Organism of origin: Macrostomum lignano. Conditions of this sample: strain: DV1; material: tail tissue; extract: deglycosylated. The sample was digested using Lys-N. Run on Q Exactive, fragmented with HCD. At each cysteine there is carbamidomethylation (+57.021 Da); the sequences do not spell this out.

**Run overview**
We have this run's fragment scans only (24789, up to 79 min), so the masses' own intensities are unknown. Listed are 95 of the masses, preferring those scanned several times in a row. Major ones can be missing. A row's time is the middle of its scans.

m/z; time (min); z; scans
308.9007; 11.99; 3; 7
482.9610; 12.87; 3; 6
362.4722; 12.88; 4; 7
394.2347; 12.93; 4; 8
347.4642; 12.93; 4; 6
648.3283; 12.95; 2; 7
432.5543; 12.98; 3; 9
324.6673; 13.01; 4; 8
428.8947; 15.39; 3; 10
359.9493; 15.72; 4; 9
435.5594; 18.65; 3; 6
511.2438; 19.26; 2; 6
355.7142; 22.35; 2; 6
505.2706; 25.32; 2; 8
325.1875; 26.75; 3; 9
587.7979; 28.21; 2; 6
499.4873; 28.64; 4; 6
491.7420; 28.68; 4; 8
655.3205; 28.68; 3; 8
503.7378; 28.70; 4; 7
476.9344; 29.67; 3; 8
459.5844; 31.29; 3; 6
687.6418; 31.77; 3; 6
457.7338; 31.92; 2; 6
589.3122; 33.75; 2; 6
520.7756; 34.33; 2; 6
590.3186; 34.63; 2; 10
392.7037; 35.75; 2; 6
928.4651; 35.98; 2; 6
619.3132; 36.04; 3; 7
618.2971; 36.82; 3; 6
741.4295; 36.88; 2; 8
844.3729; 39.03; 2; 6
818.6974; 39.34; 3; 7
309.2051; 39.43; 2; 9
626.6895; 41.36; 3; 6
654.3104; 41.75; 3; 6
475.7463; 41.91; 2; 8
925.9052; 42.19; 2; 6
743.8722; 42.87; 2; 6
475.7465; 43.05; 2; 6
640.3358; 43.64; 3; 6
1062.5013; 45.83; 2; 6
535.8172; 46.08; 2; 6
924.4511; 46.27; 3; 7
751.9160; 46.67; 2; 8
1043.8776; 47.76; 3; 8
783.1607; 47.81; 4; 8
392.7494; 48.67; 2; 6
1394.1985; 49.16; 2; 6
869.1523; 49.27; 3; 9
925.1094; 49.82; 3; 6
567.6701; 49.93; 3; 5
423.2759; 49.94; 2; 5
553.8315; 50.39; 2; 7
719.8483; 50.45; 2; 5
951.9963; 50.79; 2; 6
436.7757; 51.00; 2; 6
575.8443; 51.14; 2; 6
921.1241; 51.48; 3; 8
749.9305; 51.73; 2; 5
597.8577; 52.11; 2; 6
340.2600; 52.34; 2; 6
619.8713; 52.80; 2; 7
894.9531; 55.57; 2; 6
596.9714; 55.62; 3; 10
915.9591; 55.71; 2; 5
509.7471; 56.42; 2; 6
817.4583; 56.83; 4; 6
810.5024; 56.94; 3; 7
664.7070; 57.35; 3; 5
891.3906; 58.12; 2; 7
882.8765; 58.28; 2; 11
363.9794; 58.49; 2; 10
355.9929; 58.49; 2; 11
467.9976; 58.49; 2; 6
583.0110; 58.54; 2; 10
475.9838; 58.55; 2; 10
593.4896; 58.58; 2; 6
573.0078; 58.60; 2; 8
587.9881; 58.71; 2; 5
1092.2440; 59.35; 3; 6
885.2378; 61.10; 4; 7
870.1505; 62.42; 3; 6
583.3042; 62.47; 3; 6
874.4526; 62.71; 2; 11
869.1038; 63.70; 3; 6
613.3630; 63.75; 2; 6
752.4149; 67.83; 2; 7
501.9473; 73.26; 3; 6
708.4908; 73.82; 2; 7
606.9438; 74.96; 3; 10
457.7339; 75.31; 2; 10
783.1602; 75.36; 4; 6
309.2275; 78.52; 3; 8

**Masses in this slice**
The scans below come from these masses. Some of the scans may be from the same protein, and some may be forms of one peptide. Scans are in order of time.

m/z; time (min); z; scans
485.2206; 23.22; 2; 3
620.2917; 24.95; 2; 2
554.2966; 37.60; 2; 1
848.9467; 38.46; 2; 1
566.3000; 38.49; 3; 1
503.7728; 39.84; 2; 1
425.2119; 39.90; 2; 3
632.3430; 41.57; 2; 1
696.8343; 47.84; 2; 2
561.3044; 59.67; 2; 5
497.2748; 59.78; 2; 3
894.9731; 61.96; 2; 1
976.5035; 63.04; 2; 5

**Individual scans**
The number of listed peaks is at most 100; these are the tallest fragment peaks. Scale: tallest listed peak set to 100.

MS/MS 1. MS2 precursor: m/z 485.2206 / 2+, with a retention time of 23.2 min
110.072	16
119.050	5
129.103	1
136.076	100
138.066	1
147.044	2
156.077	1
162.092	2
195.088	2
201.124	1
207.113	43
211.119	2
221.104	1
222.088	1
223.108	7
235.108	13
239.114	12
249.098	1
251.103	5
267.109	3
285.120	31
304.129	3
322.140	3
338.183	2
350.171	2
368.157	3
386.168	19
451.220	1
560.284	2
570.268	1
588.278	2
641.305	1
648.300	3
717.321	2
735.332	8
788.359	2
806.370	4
Putative IDs:
  YASYVTHE (prob. 99%)
Peaks accounted for: 136.076 -> immonium Y; 207.113 -> a2; 285.120 -> y2; 386.168 -> y3; 110.072 -> immonium H; 235.108 -> b2; 239.114 -> int(TH); 735.332 -> y6; 223.108 -> int(SY-CO); 251.103 -> int(SY); 806.370 -> y7; 267.109 -> y2-H2O; 304.129 -> b3-H2O; 322.140 -> b3; 648.300 -> y5; 368.157 -> y3-H2O; 211.119 -> int(TH-CO); 788.359 -> y7-H2O; 338.183 -> int(VTH); 350.171 -> int(SYV); 717.321 -> y6-H2O; 201.124 -> int(VT); 221.104 -> int(TH-H2O); 451.220 -> int(SYVT)

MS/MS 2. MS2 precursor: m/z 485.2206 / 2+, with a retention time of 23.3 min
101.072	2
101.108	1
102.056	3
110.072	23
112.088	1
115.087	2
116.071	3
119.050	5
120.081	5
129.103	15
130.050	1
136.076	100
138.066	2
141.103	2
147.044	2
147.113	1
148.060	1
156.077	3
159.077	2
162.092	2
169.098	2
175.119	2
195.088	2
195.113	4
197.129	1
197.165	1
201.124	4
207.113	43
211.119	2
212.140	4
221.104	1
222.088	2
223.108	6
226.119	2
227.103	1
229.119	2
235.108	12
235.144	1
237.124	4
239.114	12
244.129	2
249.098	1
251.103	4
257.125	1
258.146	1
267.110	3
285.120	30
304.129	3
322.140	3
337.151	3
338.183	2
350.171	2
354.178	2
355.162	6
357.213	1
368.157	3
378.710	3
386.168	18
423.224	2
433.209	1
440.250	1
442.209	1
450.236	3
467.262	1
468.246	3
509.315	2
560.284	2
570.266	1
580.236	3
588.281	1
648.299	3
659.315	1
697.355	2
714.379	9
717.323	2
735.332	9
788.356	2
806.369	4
The same precursor as scan 1 and at about the same time. Shared peaks include that scan's b2, b3, y2, y3, y5, y6 and y7.
Putative IDs:
  YASYVTHE (prob. 99%)
Peaks accounted for: 136.076 -> immonium Y; 207.113 -> a2; 285.120 -> y2; 110.072 -> immonium H; 386.168 -> y3; 235.108 -> b2; 239.114 -> int(TH); 735.332 -> y6; 223.108 -> int(SY-CO); 201.124 -> int(VT); 806.369 -> y7; 251.103 -> int(SY); 267.110 -> y2-H2O; 304.129 -> b3-H2O; 648.299 -> y5; 322.140 -> b3; 102.056 -> immonium E; 368.157 -> y3-H2O; 211.119 -> int(TH-CO); 338.183 -> int(VTH); 717.323 -> y6-H2O; 350.171 -> int(SYV); 159.077 -> int(AS); 788.356 -> y7-H2O; 130.050 -> y1-H2O; 221.104 -> int(TH-H2O); 148.060 -> y1

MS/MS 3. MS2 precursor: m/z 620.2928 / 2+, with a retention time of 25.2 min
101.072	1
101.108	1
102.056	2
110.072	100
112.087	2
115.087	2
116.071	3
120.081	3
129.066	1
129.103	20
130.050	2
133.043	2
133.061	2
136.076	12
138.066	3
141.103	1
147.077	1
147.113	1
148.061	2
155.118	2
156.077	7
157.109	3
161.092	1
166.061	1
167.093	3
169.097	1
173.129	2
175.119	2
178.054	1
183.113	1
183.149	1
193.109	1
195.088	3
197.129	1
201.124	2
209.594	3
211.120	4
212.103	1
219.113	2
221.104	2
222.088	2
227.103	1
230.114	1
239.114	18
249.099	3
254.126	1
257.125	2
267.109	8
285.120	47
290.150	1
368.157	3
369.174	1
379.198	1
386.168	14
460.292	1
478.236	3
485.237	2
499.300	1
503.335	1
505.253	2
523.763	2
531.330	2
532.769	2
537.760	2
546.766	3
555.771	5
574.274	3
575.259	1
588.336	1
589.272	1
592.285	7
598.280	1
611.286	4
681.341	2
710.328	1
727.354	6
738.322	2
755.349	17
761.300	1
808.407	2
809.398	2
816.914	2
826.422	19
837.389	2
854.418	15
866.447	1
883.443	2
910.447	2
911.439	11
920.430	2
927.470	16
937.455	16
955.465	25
Relative to scan 1, the neutral mass is about 270.14 Da heavier. Recurring here: that scan's y2 and y3. Moved by the same mass: that scan's b2 to 505.253 (b4 here), b3 to 592.285 (b5 here).
Putative IDs:
  RNYASYVTHE (prob. 99%)
Peaks accounted for: 110.072 -> immonium H; 285.120 -> y2; 955.465 -> b8; 826.422 -> a7; 239.114 -> int(TH); 755.349 -> b6; 927.470 -> a8; 937.455 -> b8-H2O; 854.418 -> b7; 386.168 -> y3; 136.076 -> immonium Y; 267.109 -> y2-H2O; 592.285 -> b5; 727.354 -> a6; 211.120 -> int(TH-CO); 611.286 -> parent-H2O++; 478.236 -> b8++; 546.766 -> b9++; 368.157 -> y3-H2O; 574.274 -> b5-H2O; 221.104 -> int(TH-H2O); 102.056 -> immonium E; 505.253 -> b4; 738.322 -> b6-NH3; 201.124 -> int(VT); 112.087 -> immonium R-NH3; 537.760 -> b9-H2O++; 148.061 -> y1; 485.237 -> y4; 837.389 -> b7-NH3; 130.050 -> y1-H2O; 173.129 -> int(VT-CO); 369.174 -> b6-H2O++; 183.113 -> int(VT-H2O); 254.126 -> b2-NH3; 575.259 -> b5-NH3

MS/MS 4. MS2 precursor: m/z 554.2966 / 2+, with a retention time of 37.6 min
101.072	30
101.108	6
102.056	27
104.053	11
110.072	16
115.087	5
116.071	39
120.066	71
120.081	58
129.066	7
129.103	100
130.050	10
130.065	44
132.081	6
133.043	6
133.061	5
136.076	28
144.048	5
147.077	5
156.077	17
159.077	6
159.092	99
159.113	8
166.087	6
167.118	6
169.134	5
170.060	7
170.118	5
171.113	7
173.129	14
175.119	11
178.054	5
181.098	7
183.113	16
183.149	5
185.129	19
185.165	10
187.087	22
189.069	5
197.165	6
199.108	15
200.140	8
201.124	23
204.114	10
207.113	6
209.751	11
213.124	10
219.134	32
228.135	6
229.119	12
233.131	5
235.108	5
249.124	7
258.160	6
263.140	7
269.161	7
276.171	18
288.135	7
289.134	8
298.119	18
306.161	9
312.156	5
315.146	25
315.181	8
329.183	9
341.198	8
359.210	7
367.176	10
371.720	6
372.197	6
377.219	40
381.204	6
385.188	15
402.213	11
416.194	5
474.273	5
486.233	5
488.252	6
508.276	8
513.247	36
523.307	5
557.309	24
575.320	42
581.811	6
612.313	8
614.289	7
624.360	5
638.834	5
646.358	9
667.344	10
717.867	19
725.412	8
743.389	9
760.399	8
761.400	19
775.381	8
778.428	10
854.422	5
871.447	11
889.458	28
Putative IDs:
  KFTPTWQVT (prob. 99%)
Peaks accounted for: 159.092 -> immonium W; 120.066 -> y1; 120.081 -> immonium F; 575.320 -> b5; 377.219 -> b3; 513.247 -> int(PTWQ); 219.134 -> y2; 101.072 -> immonium Q; 889.458 -> b7; 102.056 -> y1-H2O; 557.309 -> b5-H2O; 201.124 -> y2-H2O; 761.400 -> b6; 276.171 -> b2; 385.188 -> int(PTW); 871.447 -> b7-H2O; 367.176 -> int(PTW-H2O); 743.389 -> b6-H2O; 329.183 -> y3-H2O; 612.313 -> int(PTWQV); 359.210 -> b3-H2O; 372.197 -> b6-H2O++; 381.204 -> b6++; 258.160 -> b2-H2O; 101.108 -> a1; 486.233 -> int(TPTW); 416.194 -> int(TWQ); 474.273 -> b4

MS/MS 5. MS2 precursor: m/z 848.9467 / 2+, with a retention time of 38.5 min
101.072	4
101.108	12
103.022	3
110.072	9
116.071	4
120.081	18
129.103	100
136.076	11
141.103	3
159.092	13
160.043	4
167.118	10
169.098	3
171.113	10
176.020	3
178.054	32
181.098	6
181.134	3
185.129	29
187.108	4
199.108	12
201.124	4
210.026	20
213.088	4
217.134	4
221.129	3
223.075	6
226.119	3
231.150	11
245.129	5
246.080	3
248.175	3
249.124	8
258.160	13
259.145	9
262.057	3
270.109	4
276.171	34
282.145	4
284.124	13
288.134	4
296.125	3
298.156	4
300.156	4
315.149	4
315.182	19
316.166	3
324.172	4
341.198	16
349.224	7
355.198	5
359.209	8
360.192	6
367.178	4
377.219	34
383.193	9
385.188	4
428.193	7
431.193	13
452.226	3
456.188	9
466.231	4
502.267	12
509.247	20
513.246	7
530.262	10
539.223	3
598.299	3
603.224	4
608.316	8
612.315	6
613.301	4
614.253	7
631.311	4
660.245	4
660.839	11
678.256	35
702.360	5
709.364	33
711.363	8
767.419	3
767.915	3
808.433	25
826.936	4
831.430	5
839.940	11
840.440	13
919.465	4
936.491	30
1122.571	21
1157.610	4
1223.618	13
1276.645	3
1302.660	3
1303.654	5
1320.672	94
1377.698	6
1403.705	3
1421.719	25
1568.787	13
Compared with scan 4, the neutral mass is about 589.30 Da heavier. Shared peaks include scan 4's b2 and b3. Shifted by that mass: that scan's y1 to 709.364 (y6 here), y2 to 808.433 (y7 here).
Putative IDs:
  KFTPTWQVTVGRNY (prob. 99%)
Peaks accounted for: 1320.672 -> y11; 276.171 -> b2; 377.219 -> b3; 709.364 -> y6; 936.491 -> y8; 808.433 -> y7; 1421.719 -> y12; 1122.571 -> y9; 509.247 -> y4; 120.081 -> immonium F; 159.092 -> immonium W; 258.160 -> b2-H2O; 1568.787 -> y13; 840.440 -> parent-NH3++; 1223.618 -> y10; 199.108 -> int(TP); 101.108 -> a1; 136.076 -> immonium Y; 660.839 -> y11++; 839.940 -> parent-H2O++; 171.113 -> int(TP-CO); 259.145 -> b2-NH3; 249.124 -> int(FT); 711.363 -> y12++; 608.316 -> y5; 359.209 -> b3-H2O; 513.246 -> int(PTWQ); 349.224 -> a3; 360.192 -> b3-NH3; 612.315 -> y10++; 181.098 -> int(TP-H2O); 702.360 -> y12-H2O++; 1303.654 -> y11-NH3; 367.178 -> int(PTW-H2O); 288.134 -> int(TW); 919.465 -> y8-NH3; 101.072 -> immonium Q; 300.156 -> int(TPT); 282.145 -> int(TPT-H2O); 201.124 -> int(VT); 385.188 -> int(PTW); 221.129 -> int(FT-CO); 248.175 -> a2; 452.226 -> y3; 1302.660 -> y11-H2O; 1403.705 -> y12-H2O; 296.125 -> y2

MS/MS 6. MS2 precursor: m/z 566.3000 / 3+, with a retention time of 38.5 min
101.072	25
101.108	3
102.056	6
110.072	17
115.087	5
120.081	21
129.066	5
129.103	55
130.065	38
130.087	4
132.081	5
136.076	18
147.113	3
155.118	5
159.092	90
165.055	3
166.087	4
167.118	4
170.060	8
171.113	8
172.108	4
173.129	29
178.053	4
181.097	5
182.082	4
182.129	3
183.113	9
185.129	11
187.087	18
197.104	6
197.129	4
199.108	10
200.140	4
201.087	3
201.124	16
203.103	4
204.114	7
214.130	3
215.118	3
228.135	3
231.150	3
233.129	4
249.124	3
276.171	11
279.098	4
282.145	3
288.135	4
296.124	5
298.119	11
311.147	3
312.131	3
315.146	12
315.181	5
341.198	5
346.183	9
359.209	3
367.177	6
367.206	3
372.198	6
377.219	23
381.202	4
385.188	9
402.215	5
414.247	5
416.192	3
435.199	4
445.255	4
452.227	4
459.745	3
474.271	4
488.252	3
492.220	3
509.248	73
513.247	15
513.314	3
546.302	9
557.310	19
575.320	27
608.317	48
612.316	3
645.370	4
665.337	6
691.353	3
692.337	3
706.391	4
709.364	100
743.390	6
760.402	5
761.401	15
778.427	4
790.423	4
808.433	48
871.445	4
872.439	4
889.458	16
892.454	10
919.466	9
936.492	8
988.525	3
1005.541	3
Same neutral mass as scan 5, at another charge and at about the same time. Shared peaks include scan 5's y2, y3, y4, y5, y6, y7, y8 and y10++.
Putative IDs:
  KFTPTWQVTVGRNY (prob. 99%)
Peaks accounted for: 709.364 -> y6; 159.092 -> immonium W; 509.248 -> y4; 608.317 -> y5; 808.433 -> y7; 173.129 -> int(VT-CO); 575.320 -> b5; 101.072 -> immonium Q; 377.219 -> b3; 120.081 -> immonium F; 557.310 -> b5-H2O; 136.076 -> immonium Y; 889.458 -> b7; 201.124 -> int(VT); 761.401 -> b6; 513.247 -> int(PTWQ); 315.146 -> int(WQ); 276.171 -> b2; 199.108 -> int(TP); 385.188 -> int(PTW); 346.183 -> y6-H2O++; 919.466 -> y8-NH3; 183.113 -> int(VT-H2O); 936.492 -> y8; 171.113 -> int(TP-CO); 372.198 -> b6-H2O++; 743.390 -> b6-H2O; 367.177 -> int(PTW-H2O); 181.097 -> int(TP-H2O); 296.124 -> y2; 414.247 -> int(TVGR); 474.271 -> b4; 288.135 -> int(TW); 381.202 -> b6++; 435.199 -> y3-NH3; 790.423 -> y7-H2O; 872.439 -> b7-NH3; 200.140 -> int(QV-CO); 182.082 -> y1; 871.445 -> b7-H2O; 452.227 -> y3; 279.098 -> y2-NH3; 249.124 -> int(FT); 214.130 -> int(GR); 359.209 -> b3-H2O; 459.745 -> y8-H2O++; 101.108 -> a1; 692.337 -> y6-NH3; 691.353 -> y6-H2O; 492.220 -> y4-NH3; 416.192 -> int(TWQ); 228.135 -> int(QV); 612.316 -> y10++; 988.525 -> b8

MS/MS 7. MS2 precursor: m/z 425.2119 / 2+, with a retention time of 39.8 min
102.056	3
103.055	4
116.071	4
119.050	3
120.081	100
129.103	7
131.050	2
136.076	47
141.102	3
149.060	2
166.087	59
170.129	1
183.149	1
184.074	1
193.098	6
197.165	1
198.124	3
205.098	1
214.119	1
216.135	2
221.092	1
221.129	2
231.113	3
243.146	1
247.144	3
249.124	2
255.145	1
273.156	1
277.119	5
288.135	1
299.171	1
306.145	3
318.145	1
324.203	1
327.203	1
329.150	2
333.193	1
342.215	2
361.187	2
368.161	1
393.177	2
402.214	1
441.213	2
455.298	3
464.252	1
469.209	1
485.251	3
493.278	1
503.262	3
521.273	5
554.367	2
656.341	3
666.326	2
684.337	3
Putative IDs:
  KSTFGYF (prob. 95%)
Peaks accounted for: 120.081 -> immonium F; 166.087 -> y1; 136.076 -> immonium Y; 193.098 -> int(GY-CO); 521.273 -> b5; 656.341 -> a6; 231.113 -> int(TF-H2O); 306.145 -> int(TFG); 198.124 -> b2-H2O; 684.337 -> b6; 503.262 -> b5-H2O; 393.177 -> int(STFG); 249.124 -> int(TF); 329.150 -> y2; 221.129 -> int(TF-CO); 216.135 -> b2; 666.326 -> b6-H2O; 288.135 -> int(TFG-H2O); 221.092 -> int(GY); 368.161 -> y3-H2O; 469.209 -> int(TFGY); 299.171 -> b3-H2O; 205.098 -> int(FG); 464.252 -> b4; 493.278 -> a5

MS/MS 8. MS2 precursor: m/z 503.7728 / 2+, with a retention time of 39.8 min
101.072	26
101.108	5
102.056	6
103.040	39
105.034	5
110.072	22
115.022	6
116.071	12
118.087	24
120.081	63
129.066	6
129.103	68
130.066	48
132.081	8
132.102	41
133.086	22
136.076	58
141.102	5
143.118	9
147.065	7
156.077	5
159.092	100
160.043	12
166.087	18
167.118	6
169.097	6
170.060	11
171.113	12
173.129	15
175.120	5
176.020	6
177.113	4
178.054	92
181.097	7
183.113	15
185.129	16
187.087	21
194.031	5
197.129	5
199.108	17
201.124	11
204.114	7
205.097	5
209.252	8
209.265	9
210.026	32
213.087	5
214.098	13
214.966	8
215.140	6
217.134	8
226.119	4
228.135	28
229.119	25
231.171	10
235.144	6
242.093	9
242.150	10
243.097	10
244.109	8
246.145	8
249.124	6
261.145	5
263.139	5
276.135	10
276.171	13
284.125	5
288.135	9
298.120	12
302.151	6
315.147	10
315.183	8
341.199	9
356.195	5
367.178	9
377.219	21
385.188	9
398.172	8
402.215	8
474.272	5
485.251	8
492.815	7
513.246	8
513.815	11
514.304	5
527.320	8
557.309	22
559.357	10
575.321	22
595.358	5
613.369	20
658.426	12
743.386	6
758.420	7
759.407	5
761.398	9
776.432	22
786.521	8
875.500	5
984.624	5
Compared with scan 4, this peptide measures about 101.05 Da lighter. Shared peaks include that scan's b2, b3, b4, b5 and b6. Shifted by that mass: that scan's y2 to 118.087 (y1 here).
Putative IDs:
  KFTPTWQV (prob. 95%)
Peaks accounted for: 159.092 -> immonium W; 120.081 -> immonium F; 228.135 -> y2-H2O; 101.072 -> immonium Q; 229.119 -> y2-NH3; 118.087 -> y1; 557.309 -> b5-H2O; 575.321 -> b5; 377.219 -> b3; 276.171 -> b2; 385.188 -> int(PTW); 761.398 -> b6; 367.178 -> int(PTW-H2O); 513.246 -> int(PTWQ); 246.145 -> y2; 743.386 -> b6-H2O; 101.108 -> a1; 474.272 -> b4

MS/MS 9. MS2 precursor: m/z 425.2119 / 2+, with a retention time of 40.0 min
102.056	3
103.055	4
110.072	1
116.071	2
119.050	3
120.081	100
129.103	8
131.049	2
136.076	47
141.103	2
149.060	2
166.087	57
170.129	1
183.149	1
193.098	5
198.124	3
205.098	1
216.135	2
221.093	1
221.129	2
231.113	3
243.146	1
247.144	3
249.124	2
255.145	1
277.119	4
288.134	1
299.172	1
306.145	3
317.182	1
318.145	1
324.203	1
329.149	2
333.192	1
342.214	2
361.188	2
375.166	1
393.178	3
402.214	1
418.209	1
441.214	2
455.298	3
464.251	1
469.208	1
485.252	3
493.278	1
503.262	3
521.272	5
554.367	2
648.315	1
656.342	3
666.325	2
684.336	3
Same precursor as scan 7 and at about the same time. Shared peaks include scan 7's b2, b4, b5, b6, y1 and y2.
Putative IDs:
  KSTFGYF (prob. 99%)
Peaks accounted for: 120.081 -> immonium F; 166.087 -> y1; 136.076 -> immonium Y; 193.098 -> int(GY-CO); 521.272 -> b5; 656.342 -> a6; 306.145 -> int(TFG); 231.113 -> int(TF-H2O); 503.262 -> b5-H2O; 198.124 -> b2-H2O; 684.336 -> b6; 393.178 -> int(STFG); 249.124 -> int(TF); 216.135 -> b2; 329.149 -> y2; 666.325 -> b6-H2O; 221.129 -> int(TF-CO); 288.134 -> int(TFG-H2O); 221.093 -> int(GY); 469.208 -> int(TFGY); 299.172 -> b3-H2O; 464.251 -> b4; 317.182 -> b3; 205.098 -> int(FG); 493.278 -> a5

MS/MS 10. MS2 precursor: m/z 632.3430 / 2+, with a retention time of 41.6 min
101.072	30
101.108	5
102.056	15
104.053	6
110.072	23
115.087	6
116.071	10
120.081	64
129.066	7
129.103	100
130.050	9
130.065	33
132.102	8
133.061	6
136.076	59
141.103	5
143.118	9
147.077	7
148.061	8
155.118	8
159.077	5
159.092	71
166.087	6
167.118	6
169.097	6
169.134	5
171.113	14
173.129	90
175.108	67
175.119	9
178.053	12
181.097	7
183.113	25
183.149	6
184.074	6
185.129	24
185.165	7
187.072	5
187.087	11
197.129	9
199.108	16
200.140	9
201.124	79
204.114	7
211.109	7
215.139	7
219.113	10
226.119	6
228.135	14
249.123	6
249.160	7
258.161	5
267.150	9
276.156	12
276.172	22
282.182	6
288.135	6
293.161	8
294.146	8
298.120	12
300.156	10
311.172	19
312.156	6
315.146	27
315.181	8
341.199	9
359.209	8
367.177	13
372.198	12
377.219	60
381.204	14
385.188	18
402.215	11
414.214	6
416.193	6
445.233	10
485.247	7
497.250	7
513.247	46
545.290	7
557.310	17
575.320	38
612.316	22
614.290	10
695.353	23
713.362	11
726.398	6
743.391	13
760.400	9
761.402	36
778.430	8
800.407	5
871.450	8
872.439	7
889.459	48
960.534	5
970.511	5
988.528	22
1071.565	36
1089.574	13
Compared with scan 4, this peptide measures about 156.09 Da heavier. Recurring here: scan 4's b2, b3, b5, b6, b6++ and b7. Shifted by that mass: that scan's y1 to 276.156 (y3 here).
Putative IDs:
  KFTPTWQVTVG (prob. 99%)
Peaks accounted for: 159.092 -> immonium W; 175.108 -> y2; 120.081 -> immonium F; 377.219 -> b3; 889.459 -> b7; 513.247 -> int(PTWQ); 575.320 -> b5; 1071.565 -> b9-H2O; 761.402 -> b6; 101.072 -> immonium Q; 988.528 -> b8; 612.316 -> int(PTWQV); 276.172 -> b2; 385.188 -> int(PTW); 557.310 -> b5-H2O; 381.204 -> b6++; 1089.574 -> b9; 743.391 -> b6-H2O; 367.177 -> int(PTW-H2O); 276.156 -> y3; 372.198 -> b6-H2O++; 713.362 -> int(PTWQVT); 445.233 -> b7++; 300.156 -> int(TPT); 871.450 -> b7-H2O; 359.209 -> b3-H2O; 872.439 -> b7-NH3; 545.290 -> b9++; 416.193 -> int(TWQ); 414.214 -> int(WQV); 101.108 -> a1; 258.161 -> b2-H2O; 970.511 -> b8-H2O; 960.534 -> a8

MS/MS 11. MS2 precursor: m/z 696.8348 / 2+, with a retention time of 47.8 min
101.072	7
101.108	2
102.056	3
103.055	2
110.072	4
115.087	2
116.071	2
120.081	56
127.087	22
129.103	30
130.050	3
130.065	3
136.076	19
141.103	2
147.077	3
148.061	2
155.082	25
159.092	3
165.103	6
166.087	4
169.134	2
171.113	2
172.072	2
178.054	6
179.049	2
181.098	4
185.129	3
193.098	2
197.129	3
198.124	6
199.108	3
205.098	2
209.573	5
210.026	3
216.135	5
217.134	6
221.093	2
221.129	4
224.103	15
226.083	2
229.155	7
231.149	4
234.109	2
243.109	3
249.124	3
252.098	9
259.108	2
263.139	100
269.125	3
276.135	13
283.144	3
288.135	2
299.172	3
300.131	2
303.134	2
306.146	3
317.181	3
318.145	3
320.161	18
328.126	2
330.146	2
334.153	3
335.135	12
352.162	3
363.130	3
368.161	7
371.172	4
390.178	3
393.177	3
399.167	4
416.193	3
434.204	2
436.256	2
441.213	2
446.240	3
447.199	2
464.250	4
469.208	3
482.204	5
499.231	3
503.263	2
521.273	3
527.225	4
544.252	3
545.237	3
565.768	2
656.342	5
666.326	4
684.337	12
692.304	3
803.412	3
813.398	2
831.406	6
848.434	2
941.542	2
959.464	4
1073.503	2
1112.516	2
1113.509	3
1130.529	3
Compared with scan 7, the neutral mass is about 543.25 Da heavier. Recurring here: that scan's b2, b4, b5, b6 and y1.
Putative IDs:
  KSTFGYFQNGPF (prob. 99%)
Peaks accounted for: 263.139 -> y2; 120.081 -> immonium F; 155.082 -> int(GP); 127.087 -> int(GP-CO); 136.076 -> immonium Y; 320.161 -> y3; 276.135 -> int(FQ); 684.337 -> b6; 101.072 -> immonium Q; 368.161 -> int(FGY); 198.124 -> b2-H2O; 831.406 -> b7; 656.342 -> a6; 216.135 -> b2; 166.087 -> y1; 464.250 -> b4; 959.464 -> b8; 221.129 -> int(TF-CO); 666.326 -> b6-H2O; 416.193 -> y4-H2O; 243.109 -> int(QN); 1130.529 -> b10; 692.304 -> y6-NH3; 249.124 -> int(TF); 199.108 -> b2-NH3; 1113.509 -> b10-NH3; 306.146 -> int(TFG); 299.172 -> b3-H2O; 317.181 -> b3; 269.125 -> int(NGP); 545.237 -> y5-NH3; 446.240 -> b4-H2O; 393.177 -> int(STFG); 803.412 -> a7; 521.273 -> b5; 390.178 -> int(FQN); 469.208 -> int(TFGY); 447.199 -> int(FQNG); 300.131 -> int(QNG); 221.093 -> int(GY); 193.098 -> int(GY-CO); 1112.516 -> b10-H2O; 101.108 -> a1; 205.098 -> int(FG); 434.204 -> y4; 436.256 -> a4; 813.398 -> b7-H2O; 288.135 -> int(TFG-H2O); 1073.503 -> b9; 565.768 -> b10++; 172.072 -> int(NG); 503.263 -> b5-H2O

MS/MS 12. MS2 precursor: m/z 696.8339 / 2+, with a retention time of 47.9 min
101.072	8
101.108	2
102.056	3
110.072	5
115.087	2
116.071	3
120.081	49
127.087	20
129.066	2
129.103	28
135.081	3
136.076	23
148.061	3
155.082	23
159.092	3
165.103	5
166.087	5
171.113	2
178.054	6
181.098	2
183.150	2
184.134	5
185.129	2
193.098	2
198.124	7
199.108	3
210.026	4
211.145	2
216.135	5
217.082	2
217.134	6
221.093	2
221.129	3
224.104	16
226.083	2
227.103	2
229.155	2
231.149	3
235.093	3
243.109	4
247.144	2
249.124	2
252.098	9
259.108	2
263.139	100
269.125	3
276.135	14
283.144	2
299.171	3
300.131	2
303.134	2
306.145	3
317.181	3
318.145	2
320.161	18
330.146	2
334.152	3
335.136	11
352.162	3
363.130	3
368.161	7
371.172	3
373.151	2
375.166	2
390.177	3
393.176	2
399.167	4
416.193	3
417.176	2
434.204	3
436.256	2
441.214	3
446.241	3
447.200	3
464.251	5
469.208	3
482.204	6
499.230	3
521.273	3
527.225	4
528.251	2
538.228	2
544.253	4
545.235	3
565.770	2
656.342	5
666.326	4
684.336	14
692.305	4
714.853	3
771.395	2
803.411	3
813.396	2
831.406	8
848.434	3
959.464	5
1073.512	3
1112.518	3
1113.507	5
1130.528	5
Same precursor as scan 11 and at about the same time. The peaks in common include that scan's b8, b9, b10, b10++, y1, y2, y3 and y4.
Putative IDs:
  KSTFGYFQNGPF (prob. 99%)
Peaks accounted for: 263.139 -> y2; 120.081 -> immonium F; 155.082 -> int(GP); 136.076 -> immonium Y; 127.087 -> int(GP-CO); 320.161 -> y3; 276.135 -> int(FQ); 684.336 -> b6; 831.406 -> b7; 101.072 -> immonium Q; 368.161 -> int(FGY); 198.124 -> b2-H2O; 166.087 -> y1; 959.464 -> b8; 464.251 -> b4; 216.135 -> b2; 1130.528 -> b10; 1113.507 -> b10-NH3; 656.342 -> a6; 692.305 -> y6-NH3; 666.326 -> b6-H2O; 243.109 -> int(QN); 416.193 -> y4-H2O; 299.171 -> b3-H2O; 545.235 -> y5-NH3; 521.273 -> b5; 306.145 -> int(TFG); 469.208 -> int(TFGY); 199.108 -> b2-NH3; 317.181 -> b3; 1073.512 -> b9; 390.177 -> int(FQN); 269.125 -> int(NGP); 1112.518 -> b10-H2O; 434.204 -> y4; 803.411 -> a7; 446.241 -> b4-H2O; 221.129 -> int(TF-CO); 447.200 -> int(FQNG); 193.098 -> int(GY-CO); 249.124 -> int(TF); 565.770 -> b10++; 813.396 -> b7-H2O; 393.176 -> int(STFG); 528.251 -> b9-H2O++; 417.176 -> y4-NH3; 436.256 -> a4; 221.093 -> int(GY); 300.131 -> int(QNG); 101.108 -> a1

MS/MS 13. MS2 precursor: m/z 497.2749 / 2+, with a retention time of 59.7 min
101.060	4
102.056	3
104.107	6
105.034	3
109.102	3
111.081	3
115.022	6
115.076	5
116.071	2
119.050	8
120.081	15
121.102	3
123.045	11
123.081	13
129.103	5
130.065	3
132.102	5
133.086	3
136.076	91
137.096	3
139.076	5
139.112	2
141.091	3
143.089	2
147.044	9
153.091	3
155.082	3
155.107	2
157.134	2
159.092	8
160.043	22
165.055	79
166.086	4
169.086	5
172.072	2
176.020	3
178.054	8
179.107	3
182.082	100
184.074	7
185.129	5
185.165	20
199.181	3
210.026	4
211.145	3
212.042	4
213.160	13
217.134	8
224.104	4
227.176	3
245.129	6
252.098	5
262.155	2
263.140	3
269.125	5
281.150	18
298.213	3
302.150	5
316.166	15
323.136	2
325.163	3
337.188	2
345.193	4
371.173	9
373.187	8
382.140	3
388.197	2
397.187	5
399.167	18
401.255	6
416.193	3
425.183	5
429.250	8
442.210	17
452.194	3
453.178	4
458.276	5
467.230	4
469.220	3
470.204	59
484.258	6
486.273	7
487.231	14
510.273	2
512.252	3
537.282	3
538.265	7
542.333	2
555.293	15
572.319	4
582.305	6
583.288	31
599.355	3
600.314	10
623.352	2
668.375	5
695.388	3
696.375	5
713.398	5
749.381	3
Putative IDs:
  NGPFAILVY (prob. 99%)
Peaks accounted for: 182.082 -> y1; 136.076 -> immonium Y; 470.204 -> b5-NH3; 583.288 -> b6-NH3; 185.165 -> int(LV-CO); 399.167 -> b4-NH3; 281.150 -> y2; 316.166 -> int(PFA); 120.081 -> immonium F; 487.231 -> b5; 213.160 -> int(LV); 600.314 -> b6; 429.250 -> int(PFAI); 373.187 -> int(GPFA); 217.134 -> int(PF-CO); 582.305 -> b6-H2O; 245.129 -> int(PF); 252.098 -> b3-NH3; 302.150 -> int(GPF); 269.125 -> b3; 696.375 -> b7-NH3; 185.129 -> int(AI); 713.398 -> b7; 572.319 -> a6; 416.193 -> b4; 469.220 -> b5-H2O; 199.181 -> int(IL-CO); 227.176 -> int(IL); 298.213 -> int(AIL); 155.082 -> int(GP); 263.140 -> y2-H2O; 695.388 -> b7-H2O; 157.134 -> int(AI-CO); 172.072 -> b2; 542.333 -> int(PFAIL); 388.197 -> a4

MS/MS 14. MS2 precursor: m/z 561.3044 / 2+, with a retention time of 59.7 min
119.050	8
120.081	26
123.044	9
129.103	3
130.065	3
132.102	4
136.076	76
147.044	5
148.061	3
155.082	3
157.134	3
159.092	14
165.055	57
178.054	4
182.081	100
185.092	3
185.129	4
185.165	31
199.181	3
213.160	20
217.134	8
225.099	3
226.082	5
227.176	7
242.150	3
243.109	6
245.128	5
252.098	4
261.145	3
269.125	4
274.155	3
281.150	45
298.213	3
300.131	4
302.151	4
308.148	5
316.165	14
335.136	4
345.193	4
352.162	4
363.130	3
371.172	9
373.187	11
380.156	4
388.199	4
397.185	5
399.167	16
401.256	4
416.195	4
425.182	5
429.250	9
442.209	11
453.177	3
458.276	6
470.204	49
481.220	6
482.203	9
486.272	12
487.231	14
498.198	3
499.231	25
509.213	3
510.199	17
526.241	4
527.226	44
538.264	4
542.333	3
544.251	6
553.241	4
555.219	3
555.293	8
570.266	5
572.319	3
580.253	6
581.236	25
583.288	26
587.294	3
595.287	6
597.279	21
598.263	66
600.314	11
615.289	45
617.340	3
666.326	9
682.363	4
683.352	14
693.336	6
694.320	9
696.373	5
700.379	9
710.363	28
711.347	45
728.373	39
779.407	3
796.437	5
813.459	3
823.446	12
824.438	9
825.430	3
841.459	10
Compared with scan 13, the neutral mass is about 128.06 Da heavier. Shared peaks include that scan's y1 and y2. Shifted by that mass: that scan's b2 to 300.131 (b3 here), b3 to 397.185 (b4 here), b4 to 544.251 (b5 here), b5 to 615.289 (b6 here), b6 to 728.373 (b7 here).
Putative IDs:
  QNGPFAILVY (prob. 99%)
Peaks accounted for: 182.081 -> y1; 136.076 -> immonium Y; 598.263 -> b6-NH3; 281.150 -> y2; 615.289 -> b6; 711.347 -> b7-NH3; 527.226 -> b5-NH3; 728.373 -> b7; 185.165 -> int(LV-CO); 710.363 -> b7-H2O; 120.081 -> immonium F; 597.279 -> b6-H2O; 213.160 -> int(LV); 316.165 -> int(PFA); 823.446 -> b8-H2O; 373.187 -> int(GPFA); 841.459 -> b8; 824.438 -> b8-NH3; 700.379 -> a7; 429.250 -> int(PFAI); 217.134 -> int(PF-CO); 227.176 -> int(IL); 243.109 -> b2; 544.251 -> b5; 245.128 -> int(PF); 226.082 -> b2-NH3; 397.185 -> b4; 269.125 -> int(NGP); 302.151 -> int(GPF); 526.241 -> b5-H2O; 300.131 -> b3; 416.195 -> int(NGPF); 380.156 -> b4-NH3; 185.129 -> int(AI); 225.099 -> b2-H2O; 199.181 -> int(IL-CO); 157.134 -> int(AI-CO); 298.213 -> int(AIL); 587.294 -> a6; 155.082 -> int(GP); 542.333 -> int(PFAIL); 813.459 -> a8

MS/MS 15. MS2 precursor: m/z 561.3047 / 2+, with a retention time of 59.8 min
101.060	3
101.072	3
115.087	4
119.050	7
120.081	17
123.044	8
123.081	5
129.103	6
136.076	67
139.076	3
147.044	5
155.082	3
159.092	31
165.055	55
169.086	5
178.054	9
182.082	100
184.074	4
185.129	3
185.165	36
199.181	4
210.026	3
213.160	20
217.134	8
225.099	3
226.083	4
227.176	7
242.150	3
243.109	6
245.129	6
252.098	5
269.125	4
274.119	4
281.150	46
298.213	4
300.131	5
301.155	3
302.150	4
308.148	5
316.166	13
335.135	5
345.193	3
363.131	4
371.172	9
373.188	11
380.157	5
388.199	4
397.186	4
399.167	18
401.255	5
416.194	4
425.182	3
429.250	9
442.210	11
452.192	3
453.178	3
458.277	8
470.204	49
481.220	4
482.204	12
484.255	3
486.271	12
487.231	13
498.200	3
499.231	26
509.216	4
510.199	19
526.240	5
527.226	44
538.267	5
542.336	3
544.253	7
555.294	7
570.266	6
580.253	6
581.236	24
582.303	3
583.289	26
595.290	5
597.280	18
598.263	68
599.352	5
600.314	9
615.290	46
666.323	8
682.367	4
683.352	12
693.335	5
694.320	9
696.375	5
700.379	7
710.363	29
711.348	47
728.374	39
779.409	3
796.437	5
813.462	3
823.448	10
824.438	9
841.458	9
The same precursor as scan 14 and at about the same time. The peaks in common include scan 14's b3, b4, b5, b6, b7, b8, y1 and y2.
Putative IDs:
  QNGPFAILVY (prob. 99%)
Peaks accounted for: 182.082 -> y1; 598.263 -> b6-NH3; 136.076 -> immonium Y; 711.348 -> b7-NH3; 615.290 -> b6; 281.150 -> y2; 527.226 -> b5-NH3; 728.374 -> b7; 185.165 -> int(LV-CO); 710.363 -> b7-H2O; 213.160 -> int(LV); 597.280 -> b6-H2O; 120.081 -> immonium F; 316.166 -> int(PFA); 373.188 -> int(GPFA); 823.448 -> b8-H2O; 824.438 -> b8-NH3; 841.458 -> b8; 429.250 -> int(PFAI); 217.134 -> int(PF-CO); 700.379 -> a7; 544.253 -> b5; 227.176 -> int(IL); 243.109 -> b2; 245.129 -> int(PF); 380.157 -> b4-NH3; 526.240 -> b5-H2O; 300.131 -> b3; 302.150 -> int(GPF); 397.186 -> b4; 226.083 -> b2-NH3; 416.194 -> int(NGPF); 298.213 -> int(AIL); 199.181 -> int(IL-CO); 269.125 -> int(NGP); 155.082 -> int(GP); 101.072 -> a1; 185.129 -> int(AI); 225.099 -> b2-H2O; 813.462 -> a8; 542.336 -> int(PFAIL)

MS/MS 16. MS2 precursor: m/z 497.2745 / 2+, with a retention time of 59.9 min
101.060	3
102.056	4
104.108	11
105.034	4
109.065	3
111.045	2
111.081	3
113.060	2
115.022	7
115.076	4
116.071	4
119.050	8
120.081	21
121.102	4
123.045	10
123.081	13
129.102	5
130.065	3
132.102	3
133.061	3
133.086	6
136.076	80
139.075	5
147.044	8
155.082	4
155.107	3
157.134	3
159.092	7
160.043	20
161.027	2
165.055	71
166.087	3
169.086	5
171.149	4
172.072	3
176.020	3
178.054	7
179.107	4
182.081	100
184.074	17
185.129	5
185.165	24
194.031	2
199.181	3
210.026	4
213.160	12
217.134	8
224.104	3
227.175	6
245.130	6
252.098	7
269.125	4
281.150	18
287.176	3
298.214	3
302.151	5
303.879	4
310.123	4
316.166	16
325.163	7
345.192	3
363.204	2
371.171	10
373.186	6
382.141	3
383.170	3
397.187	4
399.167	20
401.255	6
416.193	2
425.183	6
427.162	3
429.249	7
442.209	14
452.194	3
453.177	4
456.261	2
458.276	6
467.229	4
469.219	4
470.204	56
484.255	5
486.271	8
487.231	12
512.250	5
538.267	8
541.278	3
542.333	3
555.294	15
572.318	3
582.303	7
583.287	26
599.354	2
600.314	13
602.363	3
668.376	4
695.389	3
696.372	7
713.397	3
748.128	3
The same precursor as scan 13 and at about the same time. Recurring here: that scan's b2, b3, b4, b5, b6, b7, y1 and y2.
Putative IDs:
  NGPFAILVY (prob. 99%)
Peaks accounted for: 182.081 -> y1; 136.076 -> immonium Y; 470.204 -> b5-NH3; 583.287 -> b6-NH3; 185.165 -> int(LV-CO); 120.081 -> immonium F; 399.167 -> b4-NH3; 281.150 -> y2; 316.166 -> int(PFA); 600.314 -> b6; 487.231 -> b5; 213.160 -> int(LV); 217.134 -> int(PF-CO); 582.303 -> b6-H2O; 696.372 -> b7-NH3; 429.249 -> int(PFAI); 252.098 -> b3-NH3; 245.130 -> int(PF); 373.186 -> int(GPFA); 227.175 -> int(IL); 185.129 -> int(AI); 302.151 -> int(GPF); 155.082 -> int(GP); 269.125 -> b3; 469.219 -> b5-H2O; 572.318 -> a6; 695.389 -> b7-H2O; 542.333 -> int(PFAIL); 298.214 -> int(AIL); 157.134 -> int(AI-CO); 199.181 -> int(IL-CO); 713.397 -> b7; 172.072 -> b2; 416.193 -> b4

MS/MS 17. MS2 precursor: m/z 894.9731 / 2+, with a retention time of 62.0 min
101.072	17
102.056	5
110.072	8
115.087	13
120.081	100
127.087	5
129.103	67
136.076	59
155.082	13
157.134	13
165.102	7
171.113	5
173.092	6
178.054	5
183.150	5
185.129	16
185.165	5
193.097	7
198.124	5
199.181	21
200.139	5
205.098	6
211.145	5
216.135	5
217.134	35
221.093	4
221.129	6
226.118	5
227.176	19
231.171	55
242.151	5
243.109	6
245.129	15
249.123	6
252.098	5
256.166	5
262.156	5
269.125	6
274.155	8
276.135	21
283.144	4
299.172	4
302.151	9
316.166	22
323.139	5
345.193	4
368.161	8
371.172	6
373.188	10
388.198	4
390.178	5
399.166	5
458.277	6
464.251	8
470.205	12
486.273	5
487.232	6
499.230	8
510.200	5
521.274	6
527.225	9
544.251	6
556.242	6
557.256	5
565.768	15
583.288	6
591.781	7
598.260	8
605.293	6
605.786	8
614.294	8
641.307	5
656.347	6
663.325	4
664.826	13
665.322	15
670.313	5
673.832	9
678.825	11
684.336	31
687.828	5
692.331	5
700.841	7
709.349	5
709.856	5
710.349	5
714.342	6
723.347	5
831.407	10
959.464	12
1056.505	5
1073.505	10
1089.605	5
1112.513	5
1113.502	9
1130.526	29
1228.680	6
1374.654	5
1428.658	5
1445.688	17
Compared with scan 11, the neutral mass is about 396.28 Da heavier. Shared peaks include scan 11's b4, b5, b6, b7, b8, b9, b10 and b10++.
Putative IDs:
  KSTFGYFQNGPFAILV (prob. 99%)
Peaks accounted for: 120.081 -> immonium F; 136.076 -> immonium Y; 231.171 -> y2; 217.134 -> int(PF-CO); 684.336 -> b6; 1130.526 -> b10; 316.166 -> int(PFA); 276.135 -> int(FQ); 199.181 -> int(IL-CO); 227.176 -> int(IL); 101.072 -> immonium Q; 1445.688 -> b13; 185.129 -> int(AI); 245.129 -> int(PF); 565.768 -> b10++; 157.134 -> int(AI-CO); 155.082 -> int(GP); 959.464 -> b8; 678.825 -> b12-H2O++; 1073.505 -> b9; 831.407 -> b7; 373.188 -> int(GPFA); 1113.502 -> b10-NH3; 302.151 -> int(GPF); 368.161 -> int(FGY); 464.251 -> b4; 605.786 -> b11-NH3++; 614.294 -> b11++; 193.097 -> int(GY-CO); 205.098 -> int(FG); 249.123 -> int(TF); 714.342 -> b13-H2O++; 521.274 -> b5; 243.109 -> int(QN); 605.293 -> b11-H2O++; 269.125 -> int(NGP); 221.129 -> int(TF-CO); 390.178 -> int(FQN); 687.828 -> b12++; 198.124 -> b2-H2O; 216.135 -> b2; 723.347 -> b13++; 1374.654 -> b12; 557.256 -> b10-NH3++; 1428.658 -> b13-NH3; 1112.513 -> b10-H2O; 127.087 -> int(GP-CO); 299.172 -> b3-H2O; 221.093 -> int(GY)

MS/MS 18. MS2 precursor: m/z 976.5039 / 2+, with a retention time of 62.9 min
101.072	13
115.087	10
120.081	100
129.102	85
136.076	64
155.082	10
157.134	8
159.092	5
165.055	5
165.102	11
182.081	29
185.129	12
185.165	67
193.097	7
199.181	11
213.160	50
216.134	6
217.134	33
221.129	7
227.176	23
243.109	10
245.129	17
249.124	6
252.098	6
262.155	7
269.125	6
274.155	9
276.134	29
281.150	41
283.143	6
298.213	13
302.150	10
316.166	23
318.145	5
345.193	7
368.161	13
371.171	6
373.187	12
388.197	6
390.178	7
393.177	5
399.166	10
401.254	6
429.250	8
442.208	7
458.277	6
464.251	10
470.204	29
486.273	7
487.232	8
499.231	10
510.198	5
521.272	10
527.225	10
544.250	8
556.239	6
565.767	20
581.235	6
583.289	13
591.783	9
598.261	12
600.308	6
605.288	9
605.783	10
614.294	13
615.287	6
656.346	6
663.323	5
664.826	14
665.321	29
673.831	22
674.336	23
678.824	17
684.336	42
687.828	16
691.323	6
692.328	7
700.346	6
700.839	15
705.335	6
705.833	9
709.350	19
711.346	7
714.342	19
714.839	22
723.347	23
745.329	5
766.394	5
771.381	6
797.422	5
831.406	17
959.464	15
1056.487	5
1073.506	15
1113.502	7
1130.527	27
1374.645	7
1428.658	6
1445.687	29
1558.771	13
Against scan 17, the neutral mass is about 163.06 Da heavier. Shared peaks include scan 17's b9, b10, b10++, b11++, b12, b12++, b13 and b13++.
Putative IDs:
  KSTFGYFQNGPFAILVY (prob. 99%)
Peaks accounted for: 120.081 -> immonium F; 136.076 -> immonium Y; 684.336 -> b6; 281.150 -> y2; 1445.687 -> b13; 182.081 -> y1; 1130.527 -> b10; 723.347 -> b13++; 316.166 -> int(PFA); 714.839 -> b13-NH3++; 565.767 -> b10++; 714.342 -> b13-H2O++; 678.824 -> b12-H2O++; 831.406 -> b7; 687.828 -> b12++; 959.464 -> b8; 1073.506 -> b9; 1558.771 -> b14; 298.213 -> int(AIL); 368.161 -> int(FGY); 101.072 -> immonium Q; 614.294 -> b11++; 373.187 -> int(GPFA); 302.150 -> int(GPF); 605.783 -> b11-NH3++; 464.251 -> b4; 521.272 -> b5; 605.288 -> b11-H2O++; 429.250 -> int(PFAI); 1113.502 -> b10-NH3; 1374.645 -> b12; 390.178 -> int(FQN); 771.381 -> b14-NH3++; 1428.658 -> b13-NH3; 269.125 -> int(NGP); 216.134 -> b2; 393.177 -> int(STFG); 1056.487 -> b9-NH3

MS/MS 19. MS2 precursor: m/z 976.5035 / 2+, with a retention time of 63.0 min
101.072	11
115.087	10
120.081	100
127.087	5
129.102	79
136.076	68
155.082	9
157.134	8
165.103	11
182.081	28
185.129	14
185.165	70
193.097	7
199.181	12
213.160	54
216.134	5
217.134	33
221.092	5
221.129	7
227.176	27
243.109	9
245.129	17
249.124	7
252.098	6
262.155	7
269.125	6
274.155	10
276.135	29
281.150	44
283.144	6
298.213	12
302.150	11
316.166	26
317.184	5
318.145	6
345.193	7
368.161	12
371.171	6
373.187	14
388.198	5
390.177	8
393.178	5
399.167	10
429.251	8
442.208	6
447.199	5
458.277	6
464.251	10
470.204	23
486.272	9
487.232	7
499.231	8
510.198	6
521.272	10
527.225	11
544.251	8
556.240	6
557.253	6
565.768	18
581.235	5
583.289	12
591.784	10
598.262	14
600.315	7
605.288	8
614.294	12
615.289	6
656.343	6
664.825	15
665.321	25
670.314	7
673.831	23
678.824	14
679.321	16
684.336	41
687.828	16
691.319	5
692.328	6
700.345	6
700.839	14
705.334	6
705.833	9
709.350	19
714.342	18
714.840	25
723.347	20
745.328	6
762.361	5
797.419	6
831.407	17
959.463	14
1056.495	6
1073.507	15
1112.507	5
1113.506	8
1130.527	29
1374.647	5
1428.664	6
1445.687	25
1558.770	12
The same precursor as scan 18 and at about the same time. Recurring here: scan 18's b11++, b12, b12++, b13, b13++, b14, y1 and y2.
Putative IDs:
  KSTFGYFQNGPFAILVY (prob. 99%)
Peaks accounted for: 120.081 -> immonium F; 185.165 -> int(LV-CO); 136.076 -> immonium Y; 213.160 -> int(LV); 281.150 -> y2; 684.336 -> b6; 217.134 -> int(PF-CO); 1130.527 -> b10; 276.135 -> int(FQ); 182.081 -> y1; 227.176 -> int(IL); 316.166 -> int(PFA); 714.840 -> b13-NH3++; 1445.687 -> b13; 723.347 -> b13++; 565.768 -> b10++; 714.342 -> b13-H2O++; 831.407 -> b7; 245.129 -> int(PF); 679.321 -> b12-NH3++; 687.828 -> b12++; 1073.507 -> b9; 959.463 -> b8; 373.187 -> int(GPFA); 678.824 -> b12-H2O++; 185.129 -> int(AI); 298.213 -> int(AIL); 199.181 -> int(IL-CO); 368.161 -> int(FGY); 614.294 -> b11++; 1558.770 -> b14; 101.072 -> immonium Q; 302.150 -> int(GPF); 521.272 -> b5; 464.251 -> b4; 155.082 -> int(GP); 243.109 -> int(QN); 429.251 -> int(PFAI); 390.177 -> int(FQN); 157.134 -> int(AI-CO); 605.288 -> b11-H2O++; 1113.506 -> b10-NH3; 221.129 -> int(TF-CO); 193.097 -> int(GY-CO); 249.124 -> int(TF); 1428.664 -> b13-NH3; 656.343 -> a6; 269.125 -> int(NGP); 557.253 -> b10-NH3++; 221.092 -> int(GY); 393.178 -> int(STFG); 1374.647 -> b12; 127.087 -> int(GP-CO); 447.199 -> int(FQNG); 317.184 -> b3; 216.134 -> b2

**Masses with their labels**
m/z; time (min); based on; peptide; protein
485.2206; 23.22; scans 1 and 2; YASYVTHE; Dynein light chain (A0A267GS77)
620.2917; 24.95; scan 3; RNYASYVTHE; Dynein light chain (A0A267GS77)
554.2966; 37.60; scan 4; KFTPTWQVT; Dynein light chain (A0A267GS77)
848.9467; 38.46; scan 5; KFTPTWQVTVGRNY; Dynein light chain (A0A267GS77)
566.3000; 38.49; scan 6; KFTPTWQVTVGRNY; Dynein light chain (A0A267GS77)
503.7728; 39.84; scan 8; KFTPTWQV; Dynein light chain (A0A267GS77)
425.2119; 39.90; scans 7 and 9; KSTFGYF; Dynein light chain (A0A267GS77)
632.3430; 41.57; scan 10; KFTPTWQVTVG; Dynein light chain (A0A267GS77)
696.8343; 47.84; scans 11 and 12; KSTFGYFQNGPF; Dynein light chain (A0A267GS77)
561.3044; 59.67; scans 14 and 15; QNGPFAILVY; Dynein light chain (A0A267GS77)
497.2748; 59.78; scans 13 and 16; NGPFAILVY; Dynein light chain (A0A267GS77)
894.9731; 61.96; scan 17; KSTFGYFQNGPFAILV; Dynein light chain (A0A267GS77)
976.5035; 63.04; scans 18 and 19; KSTFGYFQNGPFAILVY; Dynein light chain (A0A267GS77)

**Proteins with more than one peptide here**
- Scans 1, 2, 3, 4, 5, 6, 7, 8, 9, 10, 11, 12, 13, 14, 15, 16, 17, 18 and 19: 12 peptides of Dynein light chain (BOX15_Mlig021901g2, A0A267GS77). These scans cover residues 69-106 of its 110 residues.